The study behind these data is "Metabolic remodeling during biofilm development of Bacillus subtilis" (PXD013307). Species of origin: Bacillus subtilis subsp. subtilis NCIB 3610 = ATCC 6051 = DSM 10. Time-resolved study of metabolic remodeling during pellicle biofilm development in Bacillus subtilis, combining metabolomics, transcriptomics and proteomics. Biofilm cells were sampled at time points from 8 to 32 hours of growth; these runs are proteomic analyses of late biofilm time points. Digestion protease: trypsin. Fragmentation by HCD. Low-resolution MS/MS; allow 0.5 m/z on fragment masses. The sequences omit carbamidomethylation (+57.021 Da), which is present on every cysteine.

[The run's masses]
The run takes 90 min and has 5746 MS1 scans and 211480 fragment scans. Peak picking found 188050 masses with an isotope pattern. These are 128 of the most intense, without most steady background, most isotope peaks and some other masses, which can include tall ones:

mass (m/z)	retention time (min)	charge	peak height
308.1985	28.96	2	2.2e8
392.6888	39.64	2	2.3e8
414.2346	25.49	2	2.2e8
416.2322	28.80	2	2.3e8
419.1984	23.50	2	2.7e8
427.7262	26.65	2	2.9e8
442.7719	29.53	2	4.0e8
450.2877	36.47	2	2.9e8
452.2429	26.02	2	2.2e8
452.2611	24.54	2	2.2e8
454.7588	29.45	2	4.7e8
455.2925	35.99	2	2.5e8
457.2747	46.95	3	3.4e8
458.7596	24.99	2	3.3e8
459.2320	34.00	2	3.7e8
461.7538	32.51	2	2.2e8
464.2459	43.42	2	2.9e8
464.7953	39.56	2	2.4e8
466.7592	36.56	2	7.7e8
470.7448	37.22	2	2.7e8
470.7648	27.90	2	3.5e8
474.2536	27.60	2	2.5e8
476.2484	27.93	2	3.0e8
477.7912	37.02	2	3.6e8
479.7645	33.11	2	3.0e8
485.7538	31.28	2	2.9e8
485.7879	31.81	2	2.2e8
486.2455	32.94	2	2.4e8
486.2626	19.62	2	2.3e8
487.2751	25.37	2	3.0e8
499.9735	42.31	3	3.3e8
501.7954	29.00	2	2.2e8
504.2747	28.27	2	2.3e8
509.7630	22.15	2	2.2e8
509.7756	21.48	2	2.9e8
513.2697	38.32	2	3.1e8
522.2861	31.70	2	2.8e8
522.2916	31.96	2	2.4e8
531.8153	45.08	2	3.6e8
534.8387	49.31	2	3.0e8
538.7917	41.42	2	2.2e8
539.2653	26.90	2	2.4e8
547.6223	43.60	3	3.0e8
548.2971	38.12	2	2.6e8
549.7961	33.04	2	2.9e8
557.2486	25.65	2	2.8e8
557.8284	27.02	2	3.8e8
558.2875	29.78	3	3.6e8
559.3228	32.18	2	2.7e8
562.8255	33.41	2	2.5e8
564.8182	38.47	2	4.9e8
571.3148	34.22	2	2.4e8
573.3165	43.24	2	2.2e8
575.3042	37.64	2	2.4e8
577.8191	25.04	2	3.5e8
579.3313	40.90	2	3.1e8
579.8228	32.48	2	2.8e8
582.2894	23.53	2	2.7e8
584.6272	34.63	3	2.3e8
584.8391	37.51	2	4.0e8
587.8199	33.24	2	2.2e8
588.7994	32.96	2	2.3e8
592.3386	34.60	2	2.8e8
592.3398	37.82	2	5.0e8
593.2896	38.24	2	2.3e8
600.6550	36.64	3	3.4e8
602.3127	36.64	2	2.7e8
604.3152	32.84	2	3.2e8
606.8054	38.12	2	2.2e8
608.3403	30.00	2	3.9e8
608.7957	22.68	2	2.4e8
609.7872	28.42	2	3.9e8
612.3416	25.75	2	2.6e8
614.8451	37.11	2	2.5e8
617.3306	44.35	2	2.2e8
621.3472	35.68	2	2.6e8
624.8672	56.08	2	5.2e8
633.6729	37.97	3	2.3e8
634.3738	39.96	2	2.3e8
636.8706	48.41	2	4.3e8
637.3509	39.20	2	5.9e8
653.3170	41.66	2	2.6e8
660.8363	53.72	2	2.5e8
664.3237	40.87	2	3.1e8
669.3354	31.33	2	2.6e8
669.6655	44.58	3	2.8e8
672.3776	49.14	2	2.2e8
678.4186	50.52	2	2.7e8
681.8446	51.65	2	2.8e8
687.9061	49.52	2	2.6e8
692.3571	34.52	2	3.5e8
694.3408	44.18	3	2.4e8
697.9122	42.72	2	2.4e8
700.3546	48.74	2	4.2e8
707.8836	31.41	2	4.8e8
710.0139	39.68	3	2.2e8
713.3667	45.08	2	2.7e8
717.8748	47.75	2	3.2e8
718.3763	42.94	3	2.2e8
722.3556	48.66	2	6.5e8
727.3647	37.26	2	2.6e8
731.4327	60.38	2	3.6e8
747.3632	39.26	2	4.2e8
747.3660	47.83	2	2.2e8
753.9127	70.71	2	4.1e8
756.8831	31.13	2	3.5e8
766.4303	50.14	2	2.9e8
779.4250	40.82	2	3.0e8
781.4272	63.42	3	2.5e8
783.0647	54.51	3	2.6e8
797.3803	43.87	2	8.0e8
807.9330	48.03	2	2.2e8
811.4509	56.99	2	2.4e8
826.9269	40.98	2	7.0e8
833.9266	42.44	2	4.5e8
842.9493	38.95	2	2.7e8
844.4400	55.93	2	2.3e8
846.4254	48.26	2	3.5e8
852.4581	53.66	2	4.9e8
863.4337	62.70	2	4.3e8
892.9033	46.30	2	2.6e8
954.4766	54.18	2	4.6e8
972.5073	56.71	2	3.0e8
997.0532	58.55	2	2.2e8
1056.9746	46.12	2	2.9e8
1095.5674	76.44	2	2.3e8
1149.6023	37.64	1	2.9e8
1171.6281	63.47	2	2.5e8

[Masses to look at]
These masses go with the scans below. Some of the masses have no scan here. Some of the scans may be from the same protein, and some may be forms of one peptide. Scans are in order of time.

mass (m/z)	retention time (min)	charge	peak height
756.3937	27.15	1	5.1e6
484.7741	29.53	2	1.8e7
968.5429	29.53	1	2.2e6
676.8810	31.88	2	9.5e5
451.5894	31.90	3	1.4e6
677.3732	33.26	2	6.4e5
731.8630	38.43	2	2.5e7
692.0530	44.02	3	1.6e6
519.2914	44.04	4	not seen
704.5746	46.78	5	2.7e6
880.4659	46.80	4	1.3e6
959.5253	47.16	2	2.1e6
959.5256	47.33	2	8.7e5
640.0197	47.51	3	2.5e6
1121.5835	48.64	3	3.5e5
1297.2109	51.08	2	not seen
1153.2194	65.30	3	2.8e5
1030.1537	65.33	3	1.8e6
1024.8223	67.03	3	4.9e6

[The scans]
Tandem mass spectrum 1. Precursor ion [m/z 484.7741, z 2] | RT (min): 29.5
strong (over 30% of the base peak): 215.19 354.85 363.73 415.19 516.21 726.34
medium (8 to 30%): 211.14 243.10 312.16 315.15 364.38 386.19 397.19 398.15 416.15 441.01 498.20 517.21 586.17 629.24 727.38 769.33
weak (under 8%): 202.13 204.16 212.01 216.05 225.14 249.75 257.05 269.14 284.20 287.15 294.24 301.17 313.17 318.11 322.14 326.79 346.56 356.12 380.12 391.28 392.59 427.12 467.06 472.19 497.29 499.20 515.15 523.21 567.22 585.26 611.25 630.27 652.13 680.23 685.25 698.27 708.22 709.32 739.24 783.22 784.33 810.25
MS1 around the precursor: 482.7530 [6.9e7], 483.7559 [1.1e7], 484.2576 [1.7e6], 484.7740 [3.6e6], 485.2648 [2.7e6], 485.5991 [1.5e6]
Ion assignments:
| m/z | ion |
|---|---|
| 204.16 | y2 |
| 318.11 | y3 |
| 415.19 | y4 |
| 516.21 | y5 |
| 629.24 | y6 |
| 315.15 | y6^2 |
| 726.34 | y7 |
| 363.73 | y7^2 |
| 243.10 | b2 |
| 301.17 | y3-NH3 |
| 397.19 | y4-H2O |
| 398.15 | y4-NH3 |
| 498.20 | y5-H2O |
| 611.25 | y6-H2O |
| 354.85 | y7-H2O^2 |
| 225.14 | b2-H2O |
| 322.14 | b3-H2O |
| 215.19 | a2 |
| 312.16 | a3 |
| 416.15 | y4 13C |
| 517.21 | y5 13C |
| 630.27 | y6 13C |
| 727.38 | y7 13C |
Putative IDs:
1. ELPLTPNGK (confidence 0.99)
Source protein: Dimodular nonribosomal peptide synthase (dhbF, P45745)

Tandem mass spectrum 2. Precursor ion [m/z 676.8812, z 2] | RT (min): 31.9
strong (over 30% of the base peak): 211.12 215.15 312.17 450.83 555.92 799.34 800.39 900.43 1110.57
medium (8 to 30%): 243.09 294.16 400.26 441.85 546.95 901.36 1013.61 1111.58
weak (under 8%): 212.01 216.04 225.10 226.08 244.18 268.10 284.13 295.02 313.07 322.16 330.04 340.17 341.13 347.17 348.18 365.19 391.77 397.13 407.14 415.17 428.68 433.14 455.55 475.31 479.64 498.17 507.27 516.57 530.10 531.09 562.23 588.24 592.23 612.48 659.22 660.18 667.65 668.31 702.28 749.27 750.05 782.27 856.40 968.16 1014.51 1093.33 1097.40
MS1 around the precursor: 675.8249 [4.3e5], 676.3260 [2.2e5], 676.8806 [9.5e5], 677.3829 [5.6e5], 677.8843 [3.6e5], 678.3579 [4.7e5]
Against scan 1, this peptide measures about 384.21 Da heavier. The peaks in common include that scan's b2. Shifted by that mass: scan 1's y2 to 588.24 (y5 here), y3 to 702.28 (y6 here), y4 to 799.34 (y7 here), y5 to 900.43 (y8 here), y6 to 1013.61 (y9 here).
Ion assignments:
| m/z | ion |
|---|---|
| 588.24 | y5 |
| 702.28 | y6 |
| 799.34 | y7 |
| 400.26 | y7^2 |
| 900.43 | y8 |
| 450.83 | y8^2 |
| 1013.61 | y9 |
| 507.27 | y9^2 |
| 1110.57 | y10 |
| 555.92 | y10^2 |
| 243.09 | b2 |
| 340.17 | b3 |
| 782.27 | y7-NH3 |
| 441.85 | y8-H2O^2 |
| 546.95 | y10-H2O^2 |
| 225.10 | b2-H2O |
| 322.16 | b3-H2O |
| 215.15 | a2 |
| 312.17 | a3 |
| 800.39 | y7 13C |
| 901.36 | y8 13C |
| 1014.51 | y9 13C |
| 1111.58 | y10 13C |
Putative IDs:
1. ELPLTPNGKLDR (confidence 0.99)
Source protein: Dimodular nonribosomal peptide synthase (dhbF, P45745)

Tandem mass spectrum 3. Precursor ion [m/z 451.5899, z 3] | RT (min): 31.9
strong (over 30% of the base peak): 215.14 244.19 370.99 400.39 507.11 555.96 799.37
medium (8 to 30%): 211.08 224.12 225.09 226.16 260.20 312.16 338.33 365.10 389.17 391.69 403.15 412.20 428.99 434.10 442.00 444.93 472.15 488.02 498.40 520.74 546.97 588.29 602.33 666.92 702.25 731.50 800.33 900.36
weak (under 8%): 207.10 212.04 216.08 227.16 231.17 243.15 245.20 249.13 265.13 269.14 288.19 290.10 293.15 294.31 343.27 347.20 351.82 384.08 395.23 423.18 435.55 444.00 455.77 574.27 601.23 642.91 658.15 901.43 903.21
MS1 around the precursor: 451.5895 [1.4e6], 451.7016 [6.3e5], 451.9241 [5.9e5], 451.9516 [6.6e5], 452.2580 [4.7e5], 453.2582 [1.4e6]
The same neutral mass as scan 2, at another charge and at about the same time. The peaks in common include that scan's b2, y5, y6, y7, y7^2, y8, y9^2 and y10^2.
Ion assignments:
| m/z | ion |
|---|---|
| 290.10 | y2 |
| 403.15 | y3 |
| 588.29 | y5 |
| 702.25 | y6 |
| 351.82 | y6^2 |
| 799.37 | y7 |
| 400.39 | y7^2 |
| 900.36 | y8 |
| 507.11 | y9^2 |
| 555.96 | y10^2 |
| 370.99 | y10^3 |
| 243.15 | b2 |
| 412.20 | b8^2 |
| 498.40 | y9-H2O^2 |
| 546.97 | y10-H2O^2 |
| 215.14 | a2 |
| 312.16 | a3 |
| 800.33 | y7 13C |
| 901.43 | y8 13C |
Putative IDs:
1. ELPLTPNGKLDR (confidence 0.99)
Source protein: Dimodular nonribosomal peptide synthase (dhbF, P45745)

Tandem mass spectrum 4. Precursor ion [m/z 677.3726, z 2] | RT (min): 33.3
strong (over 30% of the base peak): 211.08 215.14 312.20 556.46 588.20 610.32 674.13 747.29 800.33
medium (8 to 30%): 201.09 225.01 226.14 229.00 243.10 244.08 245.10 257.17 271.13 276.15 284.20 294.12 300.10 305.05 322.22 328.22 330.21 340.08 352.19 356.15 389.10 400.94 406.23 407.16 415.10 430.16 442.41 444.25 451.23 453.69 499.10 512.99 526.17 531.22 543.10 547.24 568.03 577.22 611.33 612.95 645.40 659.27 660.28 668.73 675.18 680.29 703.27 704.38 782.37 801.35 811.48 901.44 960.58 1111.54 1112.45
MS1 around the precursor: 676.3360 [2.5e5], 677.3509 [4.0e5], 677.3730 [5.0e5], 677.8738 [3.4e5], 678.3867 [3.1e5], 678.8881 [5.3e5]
Against scan 3, this peptide measures about 0.98 Da heavier. Shared peaks include that scan's b2, y5, y6^2 and y10^2.
Ion assignments:
| m/z | ion |
|---|---|
| 531.22 | y4 |
| 588.20 | y5 |
| 703.27 | y6 |
| 352.19 | y6^2 |
| 800.33 | y7 |
| 901.44 | y8 |
| 451.23 | y8^2 |
| 1111.54 | y10 |
| 556.46 | y10^2 |
| 612.95 | y11^2 |
| 243.10 | b2 |
| 340.08 | b3 |
| 782.37 | y7-H2O |
| 225.01 | b2-H2O |
| 215.14 | a2 |
| 312.20 | a3 |
| 526.17 | a5 |
| 704.38 | y6 13C |
| 801.35 | y7 13C |
| 1112.45 | y10 13C |
Putative IDs:
1. ELPLTPN[Deamidated]GKLDR (confidence 0.98)
Source protein: Dimodular nonribosomal peptide synthase (dhbF, P45745)

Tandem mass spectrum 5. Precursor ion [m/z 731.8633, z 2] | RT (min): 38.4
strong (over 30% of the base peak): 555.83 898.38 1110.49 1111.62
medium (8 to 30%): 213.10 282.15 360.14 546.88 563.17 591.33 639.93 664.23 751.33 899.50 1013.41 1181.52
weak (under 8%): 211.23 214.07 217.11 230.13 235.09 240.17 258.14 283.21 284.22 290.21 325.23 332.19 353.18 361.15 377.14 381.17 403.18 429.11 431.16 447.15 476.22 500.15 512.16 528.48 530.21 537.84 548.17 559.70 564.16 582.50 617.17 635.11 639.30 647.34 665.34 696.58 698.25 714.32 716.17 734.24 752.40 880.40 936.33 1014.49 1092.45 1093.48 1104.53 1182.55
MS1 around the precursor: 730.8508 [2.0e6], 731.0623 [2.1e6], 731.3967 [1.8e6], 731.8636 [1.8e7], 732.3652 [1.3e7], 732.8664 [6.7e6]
Ion assignments:
| m/z | ion |
|---|---|
| 377.14 | y3 |
| 476.22 | y4 |
| 563.17 | y5 |
| 664.23 | y6 |
| 751.33 | y7 |
| 898.38 | y8 |
| 1013.41 | y9 |
| 1110.49 | y10 |
| 555.83 | y10^2 |
| 1181.52 | y11 |
| 591.33 | y11^2 |
| 639.93 | y12^2 |
| 282.15 | b3 |
| 353.18 | b4 |
| 360.14 | y3-NH3 |
| 880.40 | y8-H2O |
| 1092.45 | y10-H2O |
| 546.88 | y10-H2O^2 |
| 325.23 | a4 |
| 361.15 | y3-NH3 13C |
| 564.16 | y5 13C |
| 665.34 | y6 13C |
| 752.40 | y7 13C |
| 899.50 | y8 13C |
| 1014.49 | y9 13C |
| 1111.62 | y10 13C |
| 1182.55 | y11 13C |
Putative IDs:
1. ALPAPDFSTSVSDR (confidence 0.99)
Source protein: Dimodular nonribosomal peptide synthase (dhbF, P45745)

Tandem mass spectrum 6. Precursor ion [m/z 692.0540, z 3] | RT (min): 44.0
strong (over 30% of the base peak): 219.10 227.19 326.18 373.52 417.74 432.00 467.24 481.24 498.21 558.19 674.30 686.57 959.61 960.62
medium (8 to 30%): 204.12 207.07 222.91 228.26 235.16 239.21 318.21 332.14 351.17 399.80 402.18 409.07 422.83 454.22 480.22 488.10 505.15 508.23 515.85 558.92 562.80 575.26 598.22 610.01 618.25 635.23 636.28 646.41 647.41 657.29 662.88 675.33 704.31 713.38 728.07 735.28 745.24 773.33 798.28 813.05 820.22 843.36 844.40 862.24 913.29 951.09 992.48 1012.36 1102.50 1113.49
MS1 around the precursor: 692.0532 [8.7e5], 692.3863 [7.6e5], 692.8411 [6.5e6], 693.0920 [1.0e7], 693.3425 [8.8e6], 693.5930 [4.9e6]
Ion assignments:
| m/z | ion |
|---|---|
| 222.91 | y3^2 |
| 745.24 | y6 |
| 373.52 | y6^2 |
| 558.19 | y10^2 |
| 575.26 | b5 |
| 674.30 | b6 |
| 773.33 | b7 |
| 422.83 | b8^2 |
| 480.22 | b9^2 |
| 515.85 | b10^2 |
| 959.61 | y18^2 or b9 |
| 675.33 | b6 13C |
Putative IDs:
1. RLAAYVVADAAIDTAELRR (confidence 0.99)
Source protein: Dimodular nonribosomal peptide synthase (dhbF, P45745)

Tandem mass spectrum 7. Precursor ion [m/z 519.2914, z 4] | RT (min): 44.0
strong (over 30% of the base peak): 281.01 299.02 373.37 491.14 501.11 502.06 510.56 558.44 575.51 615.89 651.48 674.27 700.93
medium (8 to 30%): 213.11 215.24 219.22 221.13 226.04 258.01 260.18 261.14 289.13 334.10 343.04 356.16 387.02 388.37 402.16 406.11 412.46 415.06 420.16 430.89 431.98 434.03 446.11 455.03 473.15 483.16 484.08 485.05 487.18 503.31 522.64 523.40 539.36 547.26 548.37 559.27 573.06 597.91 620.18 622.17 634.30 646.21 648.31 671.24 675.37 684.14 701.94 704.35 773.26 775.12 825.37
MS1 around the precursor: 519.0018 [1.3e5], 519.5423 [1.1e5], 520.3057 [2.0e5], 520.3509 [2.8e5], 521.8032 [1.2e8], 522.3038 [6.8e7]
Same neutral mass as scan 6, in a different charge state and at about the same time. Recurring here: scan 6's b5, b6, y6^2 and y10^2.
Ion assignments:
| m/z | ion |
|---|---|
| 373.37 | y6^2 |
| 558.44 | y10^2 |
| 615.89 | y11^2 |
| 651.48 | y12^2 |
| 700.93 | y13^2 |
| 575.51 | b5 |
| 674.27 | b6 |
| 675.37 | b6 13C |
Putative IDs:
1. RLAAYVVADAAIDTAELRR (confidence 0.99)
Source protein: Dimodular nonribosomal peptide synthase (dhbF, P45745)

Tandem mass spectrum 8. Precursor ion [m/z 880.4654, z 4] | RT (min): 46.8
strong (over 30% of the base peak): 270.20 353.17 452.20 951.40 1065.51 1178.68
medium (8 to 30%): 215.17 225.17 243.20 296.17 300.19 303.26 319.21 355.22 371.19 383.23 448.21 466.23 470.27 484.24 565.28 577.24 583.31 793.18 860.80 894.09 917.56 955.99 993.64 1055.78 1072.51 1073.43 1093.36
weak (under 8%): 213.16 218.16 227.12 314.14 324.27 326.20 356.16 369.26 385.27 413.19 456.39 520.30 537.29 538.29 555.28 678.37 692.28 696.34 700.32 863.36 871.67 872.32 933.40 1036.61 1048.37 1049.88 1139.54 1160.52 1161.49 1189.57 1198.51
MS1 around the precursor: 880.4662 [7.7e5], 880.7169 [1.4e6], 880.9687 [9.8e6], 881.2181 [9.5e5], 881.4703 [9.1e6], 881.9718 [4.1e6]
Ion assignments:
| m/z | ion |
|---|---|
| 303.26 | y2 |
| 700.32 | y6 |
| 1072.51 | y19^2 |
| 860.80 | y23^3 |
| 243.20 | b2 |
| 413.19 | b4 |
| 1160.52 | b22^2 |
| 555.28 | y5-NH3 |
| 225.17 | b2-H2O |
| 215.17 | a2 |
| 385.27 | a4 |
| 917.56 | b17-H2O^2 or y25^3 |
| 955.99 | y17^2 or y26^3 |
Putative IDs:
1. IELGEIDAVLANHPHIEQAAVVVREDQPGDKR (confidence 0.90)
Source protein: Dimodular nonribosomal peptide synthase (dhbF, P45745)

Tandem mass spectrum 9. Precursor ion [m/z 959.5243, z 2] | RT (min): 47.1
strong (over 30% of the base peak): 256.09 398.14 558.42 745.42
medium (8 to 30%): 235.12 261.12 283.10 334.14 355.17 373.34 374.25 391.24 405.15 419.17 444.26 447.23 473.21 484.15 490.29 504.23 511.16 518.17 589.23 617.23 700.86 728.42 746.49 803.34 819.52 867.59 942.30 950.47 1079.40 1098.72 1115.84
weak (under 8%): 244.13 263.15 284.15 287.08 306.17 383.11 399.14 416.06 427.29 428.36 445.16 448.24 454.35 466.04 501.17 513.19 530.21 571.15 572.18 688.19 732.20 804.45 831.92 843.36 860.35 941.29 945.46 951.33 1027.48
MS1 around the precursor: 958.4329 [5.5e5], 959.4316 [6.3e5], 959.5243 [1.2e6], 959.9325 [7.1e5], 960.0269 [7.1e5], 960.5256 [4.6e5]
Against scan 7, this peptide measures about 156.10 Da lighter. The peaks in common include scan 7's y10^2 and y13^2. Moved by the same mass: scan 7's b5 to 419.17 (b4 here), b6 to 518.17 (b5 here).
Ion assignments:
| m/z | ion |
|---|---|
| 444.26 | y3 |
| 745.42 | y6 |
| 860.35 | y7 |
| 558.42 | y10^2 |
| 700.86 | y13^2 |
| 831.92 | y15^2 |
| 867.59 | y16^2 |
| 256.09 | b3 |
| 419.17 | b4 |
| 518.17 | b5 |
| 617.23 | b6 |
| 803.34 | b8 |
| 945.46 | b10 |
| 427.29 | y3-NH3 |
| 728.42 | y6-NH3 |
| 843.36 | y7-NH3 |
| 1027.48 | y9-NH3 |
| 391.24 | a4 |
| 490.29 | a5 |
| 589.23 | a6 |
| 950.47 | prec-H2O^2 |
| 746.49 | y6 13C |
Putative IDs:
1. LAAYVVADAAIDTAELRR (confidence 0.99)
Source protein: Dimodular nonribosomal peptide synthase (dhbF, P45745)

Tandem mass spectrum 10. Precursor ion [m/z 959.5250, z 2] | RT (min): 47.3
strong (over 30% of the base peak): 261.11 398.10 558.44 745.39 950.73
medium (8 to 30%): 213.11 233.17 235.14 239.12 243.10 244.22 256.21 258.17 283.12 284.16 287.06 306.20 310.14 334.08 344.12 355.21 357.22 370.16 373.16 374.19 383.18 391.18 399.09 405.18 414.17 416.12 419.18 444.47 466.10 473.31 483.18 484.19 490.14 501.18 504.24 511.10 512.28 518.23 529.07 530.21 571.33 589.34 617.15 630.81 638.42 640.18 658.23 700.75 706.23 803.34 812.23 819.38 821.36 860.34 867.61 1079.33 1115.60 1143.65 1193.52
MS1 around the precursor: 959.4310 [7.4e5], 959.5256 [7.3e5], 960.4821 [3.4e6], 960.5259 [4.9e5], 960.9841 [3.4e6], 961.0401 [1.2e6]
The same precursor as scan 9 and at about the same time. The peaks in common include that scan's b3, b4, b5, b8, y6, y7, y10^2 and y16^2.
Ion assignments:
| m/z | ion |
|---|---|
| 745.39 | y6 |
| 860.34 | y7 |
| 1115.60 | y10 |
| 558.44 | y10^2 |
| 867.61 | y16^2 |
| 256.21 | b3 |
| 419.18 | b4 |
| 518.23 | b5 |
| 803.34 | b8 |
| 391.18 | a4 |
| 589.34 | a6 |
| 950.73 | prec-H2O^2 |
Putative IDs:
1. LAAYVVADAAIDTAELRR (confidence 0.99)
Source protein: Dimodular nonribosomal peptide synthase (dhbF, P45745)

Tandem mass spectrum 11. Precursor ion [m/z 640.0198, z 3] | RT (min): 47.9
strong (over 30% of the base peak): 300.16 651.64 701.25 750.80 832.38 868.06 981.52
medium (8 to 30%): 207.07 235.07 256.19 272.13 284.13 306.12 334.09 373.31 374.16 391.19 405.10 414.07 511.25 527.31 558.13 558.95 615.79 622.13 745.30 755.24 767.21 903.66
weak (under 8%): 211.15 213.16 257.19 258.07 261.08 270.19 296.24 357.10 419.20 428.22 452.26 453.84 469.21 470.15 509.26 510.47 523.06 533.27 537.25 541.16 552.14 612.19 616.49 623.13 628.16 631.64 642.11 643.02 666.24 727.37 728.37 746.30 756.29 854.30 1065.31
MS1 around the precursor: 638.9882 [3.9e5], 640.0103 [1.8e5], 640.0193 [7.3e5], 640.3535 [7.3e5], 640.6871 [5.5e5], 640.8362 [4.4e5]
Same neutral mass as scan 10, at another charge. The peaks in common include that scan's b3, b4, y6 and y10^2.
Ion assignments:
| m/z | ion |
|---|---|
| 745.30 | y6 |
| 373.31 | y6^2 |
| 523.06 | y9^2 |
| 558.13 | y10^2 |
| 615.79 | y11^2 |
| 651.64 | y12^2 |
| 701.25 | y13^2 |
| 750.80 | y14^2 |
| 832.38 | y15^2 |
| 256.19 | b3 |
| 419.20 | b4 |
| 727.37 | y6-H2O |
| 728.37 | y6-NH3 |
| 391.19 | a4 |
| 746.30 | y6 13C |
Putative IDs:
1. LAAYVVADAAIDTAELRR (confidence 0.90)
Source protein: Dimodular nonribosomal peptide synthase (dhbF, P45745)

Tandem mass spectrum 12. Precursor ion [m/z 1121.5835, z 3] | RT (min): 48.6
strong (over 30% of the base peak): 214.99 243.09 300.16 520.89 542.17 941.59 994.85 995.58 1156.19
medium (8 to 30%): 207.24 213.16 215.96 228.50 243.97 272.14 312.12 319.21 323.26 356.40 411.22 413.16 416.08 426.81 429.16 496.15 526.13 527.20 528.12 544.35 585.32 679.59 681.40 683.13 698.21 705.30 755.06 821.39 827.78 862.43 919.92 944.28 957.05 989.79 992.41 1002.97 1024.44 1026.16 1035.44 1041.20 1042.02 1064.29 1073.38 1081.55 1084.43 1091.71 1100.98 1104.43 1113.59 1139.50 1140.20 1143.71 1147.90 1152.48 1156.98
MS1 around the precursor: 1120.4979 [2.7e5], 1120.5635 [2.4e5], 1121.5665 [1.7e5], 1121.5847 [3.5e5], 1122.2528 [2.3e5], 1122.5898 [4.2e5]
Against scan 8, the neutral mass is about 156.10 Da lighter. Shared peaks include scan 8's b2 and b4. Shifted by that mass, divided by the ion's charge: scan 8's y6 to 544.35 (y5 here), y19^2 to 994.85 (y18^2 here).
Ion assignments:
| m/z | ion |
|---|---|
| 319.21 | y3 |
| 416.08 | y4 |
| 544.35 | y5 |
| 944.28 | y8 |
| 821.39 | y15^2 |
| 994.85 | y18^2 |
| 941.59 | y26^3 |
| 243.09 | b2 |
| 413.16 | b4 |
| 542.17 | b5 |
| 1026.16 | b19^2 |
| 526.13 | y5-H2O |
| 214.99 | a2 |
Putative IDs:
1. IELGEIDAVLANHPHIEQAAVVVREDQPGDK (confidence 0.90)
Source protein: Dimodular nonribosomal peptide synthase (dhbF, P45745)

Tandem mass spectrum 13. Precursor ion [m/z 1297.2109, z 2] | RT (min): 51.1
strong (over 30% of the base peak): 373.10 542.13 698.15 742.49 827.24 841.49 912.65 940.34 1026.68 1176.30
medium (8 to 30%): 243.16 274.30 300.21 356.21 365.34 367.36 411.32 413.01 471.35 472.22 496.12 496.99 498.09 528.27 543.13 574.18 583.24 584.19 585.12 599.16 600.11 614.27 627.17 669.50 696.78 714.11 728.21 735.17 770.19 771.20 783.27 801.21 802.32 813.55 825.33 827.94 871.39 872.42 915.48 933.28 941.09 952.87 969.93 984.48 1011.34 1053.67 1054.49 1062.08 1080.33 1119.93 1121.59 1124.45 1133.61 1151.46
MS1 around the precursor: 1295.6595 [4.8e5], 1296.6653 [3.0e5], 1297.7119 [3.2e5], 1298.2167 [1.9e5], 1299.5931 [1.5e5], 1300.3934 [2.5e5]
Compared with scan 12, the neutral mass is about 769.32 Da lighter. Shared peaks include scan 12's b2, b4 and b5.
Ion assignments:
| m/z | ion |
|---|---|
| 274.30 | y2 |
| 373.10 | y3 |
| 472.22 | y4 |
| 614.27 | y6 |
| 742.49 | y7 |
| 871.39 | y8 |
| 984.48 | y9 |
| 1121.59 | y10 |
| 827.24 | y15^2 |
| 912.65 | y17^2 |
| 969.93 | y18^2 |
| 1026.68 | y19^2 |
| 1176.30 | y22^2 |
| 243.16 | b2 |
| 356.21 | b3 |
| 413.01 | b4 |
| 542.13 | b5 |
| 770.19 | b7 |
| 841.49 | b8 |
| 940.34 | b9 |
| 1053.67 | b10 |
| 1124.45 | b11 |
| 771.20 | b7 13C |
| 872.42 | y8 13C |
| 1054.49 | b10 13C |
Putative IDs:
1. IELGEIDAVLANHPHIEQAAVVVR (confidence 0.99)
Source protein: Dimodular nonribosomal peptide synthase (dhbF, P45745)

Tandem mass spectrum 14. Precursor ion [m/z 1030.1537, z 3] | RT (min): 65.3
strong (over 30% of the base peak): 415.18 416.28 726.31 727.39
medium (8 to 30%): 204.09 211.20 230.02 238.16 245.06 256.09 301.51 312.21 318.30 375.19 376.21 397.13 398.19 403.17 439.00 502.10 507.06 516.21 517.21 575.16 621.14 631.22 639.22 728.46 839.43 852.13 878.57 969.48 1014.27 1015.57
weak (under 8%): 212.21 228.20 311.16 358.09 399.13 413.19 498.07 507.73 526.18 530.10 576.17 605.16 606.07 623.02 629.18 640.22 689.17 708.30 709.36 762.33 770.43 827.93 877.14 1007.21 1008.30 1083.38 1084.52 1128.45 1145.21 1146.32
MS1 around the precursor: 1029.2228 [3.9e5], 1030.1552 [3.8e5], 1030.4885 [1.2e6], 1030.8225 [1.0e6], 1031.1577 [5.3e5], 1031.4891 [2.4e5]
Relative to scan 1, the neutral mass is about 2119.91 Da heavier. Recurring here: scan 1's y2, y4, y5, y6 and y7.
Ion assignments:
| m/z | ion |
|---|---|
| 204.09 | y2 |
| 415.18 | y4 |
| 516.21 | y5 |
| 629.18 | y6 |
| 726.31 | y7 |
| 839.43 | y8 |
| 1083.38 | y10 |
| 311.16 | b2 |
| 439.00 | b4 |
| 526.18 | b5 |
| 639.22 | b6 |
| 1014.27 | b9 |
| 397.13 | y4-H2O |
| 398.19 | y4-NH3 |
| 621.14 | b6-H2O |
| 416.28 | y4 13C |
| 640.22 | b6 13C |
| 727.39 | y7 13C |
Putative IDs:
1. YM[Oxidation]GASLPDYMVPSAFVEMDELPLTPNGK (confidence 0.99)
Source protein: Dimodular nonribosomal peptide synthase (dhbF, P45745)

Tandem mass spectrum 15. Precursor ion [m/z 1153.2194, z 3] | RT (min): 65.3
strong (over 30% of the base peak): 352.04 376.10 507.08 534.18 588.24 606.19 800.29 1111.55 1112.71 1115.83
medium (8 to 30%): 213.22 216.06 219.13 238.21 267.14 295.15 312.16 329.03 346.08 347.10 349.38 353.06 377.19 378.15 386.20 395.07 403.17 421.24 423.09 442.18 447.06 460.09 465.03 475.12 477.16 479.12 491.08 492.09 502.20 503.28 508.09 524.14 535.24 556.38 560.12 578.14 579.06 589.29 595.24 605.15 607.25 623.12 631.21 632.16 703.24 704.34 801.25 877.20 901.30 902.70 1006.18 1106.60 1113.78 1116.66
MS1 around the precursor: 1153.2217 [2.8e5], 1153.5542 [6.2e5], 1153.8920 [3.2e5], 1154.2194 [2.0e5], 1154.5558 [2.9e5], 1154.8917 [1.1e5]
Against scan 4, the neutral mass is about 2103.91 Da heavier. Shared peaks include scan 4's y5, y6, y7, y8 and y10.
Ion assignments:
| m/z | ion |
|---|---|
| 403.17 | y3 |
| 588.24 | y5 |
| 703.24 | y6 |
| 800.29 | y7 |
| 901.30 | y8 |
| 1111.55 | y10 |
| 1115.83 | y20^2 |
| 352.04 | b3 |
| 423.09 | b4 |
| 623.12 | b6 |
| 492.09 | b5-H2O |
| 605.15 | b6-H2O |
| 395.07 | a4 |
| 595.24 | a6 |
| 353.06 | b3 13C |
| 589.29 | y5 13C |
| 704.34 | y6 13C |
| 801.25 | y7 13C |
| 1112.71 | y10 13C |
Putative IDs:
1. YMGASLPDYMVPSAFVEMDELPLTPN[Deamidated]GKLDR (confidence 0.85)
2. other (confidence 0.15)
Source protein: Dimodular nonribosomal peptide synthase (dhbF, P45745)

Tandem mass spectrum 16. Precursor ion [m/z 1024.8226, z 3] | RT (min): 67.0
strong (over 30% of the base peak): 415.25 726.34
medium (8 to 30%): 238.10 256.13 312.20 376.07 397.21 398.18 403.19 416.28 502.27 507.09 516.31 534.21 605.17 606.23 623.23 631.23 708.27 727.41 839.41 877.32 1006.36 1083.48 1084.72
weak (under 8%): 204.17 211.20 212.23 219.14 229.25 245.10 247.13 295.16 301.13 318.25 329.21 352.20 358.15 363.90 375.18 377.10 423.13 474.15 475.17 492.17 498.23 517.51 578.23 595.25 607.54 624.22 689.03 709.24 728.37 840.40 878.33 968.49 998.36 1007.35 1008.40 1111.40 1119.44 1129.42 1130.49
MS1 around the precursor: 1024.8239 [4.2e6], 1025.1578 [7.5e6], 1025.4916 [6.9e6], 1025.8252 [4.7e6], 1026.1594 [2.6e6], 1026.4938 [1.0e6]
Relative to scan 1, this peptide measures about 2103.91 Da heavier. Recurring here: that scan's y2, y3, y4, y5 and y7.
Ion assignments:
| m/z | ion |
|---|---|
| 204.17 | y2 |
| 318.25 | y3 |
| 415.25 | y4 |
| 516.31 | y5 |
| 726.34 | y7 |
| 839.41 | y8 |
| 968.49 | y9 |
| 1083.48 | y10 |
| 1119.44 | y20^2 |
| 295.16 | b2 |
| 352.20 | b3 |
| 423.13 | b4 |
| 623.23 | b6 |
| 312.20 | b6^2 |
| 998.36 | b9 |
| 1129.42 | b10 |
| 301.13 | y3-NH3 |
| 397.21 | y4-H2O |
| 398.18 | y4-NH3 |
| 498.23 | y5-H2O |
| 708.27 | y7-H2O |
| 492.17 | b5-H2O |
| 605.17 | b6-H2O |
| 1111.40 | b10-H2O |
| 595.25 | a6 |
| 416.28 | y4 13C |
| 624.22 | b6 13C |
| 727.41 | y7 13C |
| 840.40 | y8 13C |
Putative IDs:
1. YMGASLPDYMVPAAFVEM[Oxidation]DELPLTPNGK (confidence 0.85)
2. YMGASLPDYMVPSAFVEMDELPLTPNGK (confidence 0.05)

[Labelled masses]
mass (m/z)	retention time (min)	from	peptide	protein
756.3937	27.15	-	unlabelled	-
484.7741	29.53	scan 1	ELPLTPNGK	dhbF
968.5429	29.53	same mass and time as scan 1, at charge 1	ELPLTPNGK	dhbF
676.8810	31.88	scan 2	ELPLTPNGKLDR	dhbF
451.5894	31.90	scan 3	ELPLTPNGKLDR	dhbF
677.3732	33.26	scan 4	ELPLTPN[Deamidated]GKLDR	dhbF
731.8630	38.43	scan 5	ALPAPDFSTSVSDR	dhbF
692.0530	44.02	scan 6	RLAAYVVADAAIDTAELRR	dhbF
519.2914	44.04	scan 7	RLAAYVVADAAIDTAELRR	dhbF
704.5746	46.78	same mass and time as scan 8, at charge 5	IELGEIDAVLANHPHIEQAAVVVREDQPGDKR	dhbF
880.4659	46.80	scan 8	IELGEIDAVLANHPHIEQAAVVVREDQPGDKR	dhbF
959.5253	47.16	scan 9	LAAYVVADAAIDTAELRR	dhbF
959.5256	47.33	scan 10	LAAYVVADAAIDTAELRR	dhbF
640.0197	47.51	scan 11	LAAYVVADAAIDTAELRR	dhbF
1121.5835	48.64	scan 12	IELGEIDAVLANHPHIEQAAVVVREDQPGDK	dhbF
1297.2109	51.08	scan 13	IELGEIDAVLANHPHIEQAAVVVR	dhbF
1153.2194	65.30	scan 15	YMGASLPDYMVPSAFVEMDELPLTPN[Deamidated]GKLDR	dhbF
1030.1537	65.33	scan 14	YM[Oxidation]GASLPDYMVPSAFVEMDELPLTPNGK	dhbF
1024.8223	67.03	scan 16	YMGASLPDYMVPAAFVEM[Oxidation]DELPLTPNGK	-

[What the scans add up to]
- Scans 1, 2, 3, 4, 5, 6, 7, 8, 9, 10, 11, 12, 13, 14 and 15: 10 peptides of Dimodular nonribosomal peptide synthase (dhbF, P45745). These scans cover residues 865-945 and 947-960 of its 2378 residues.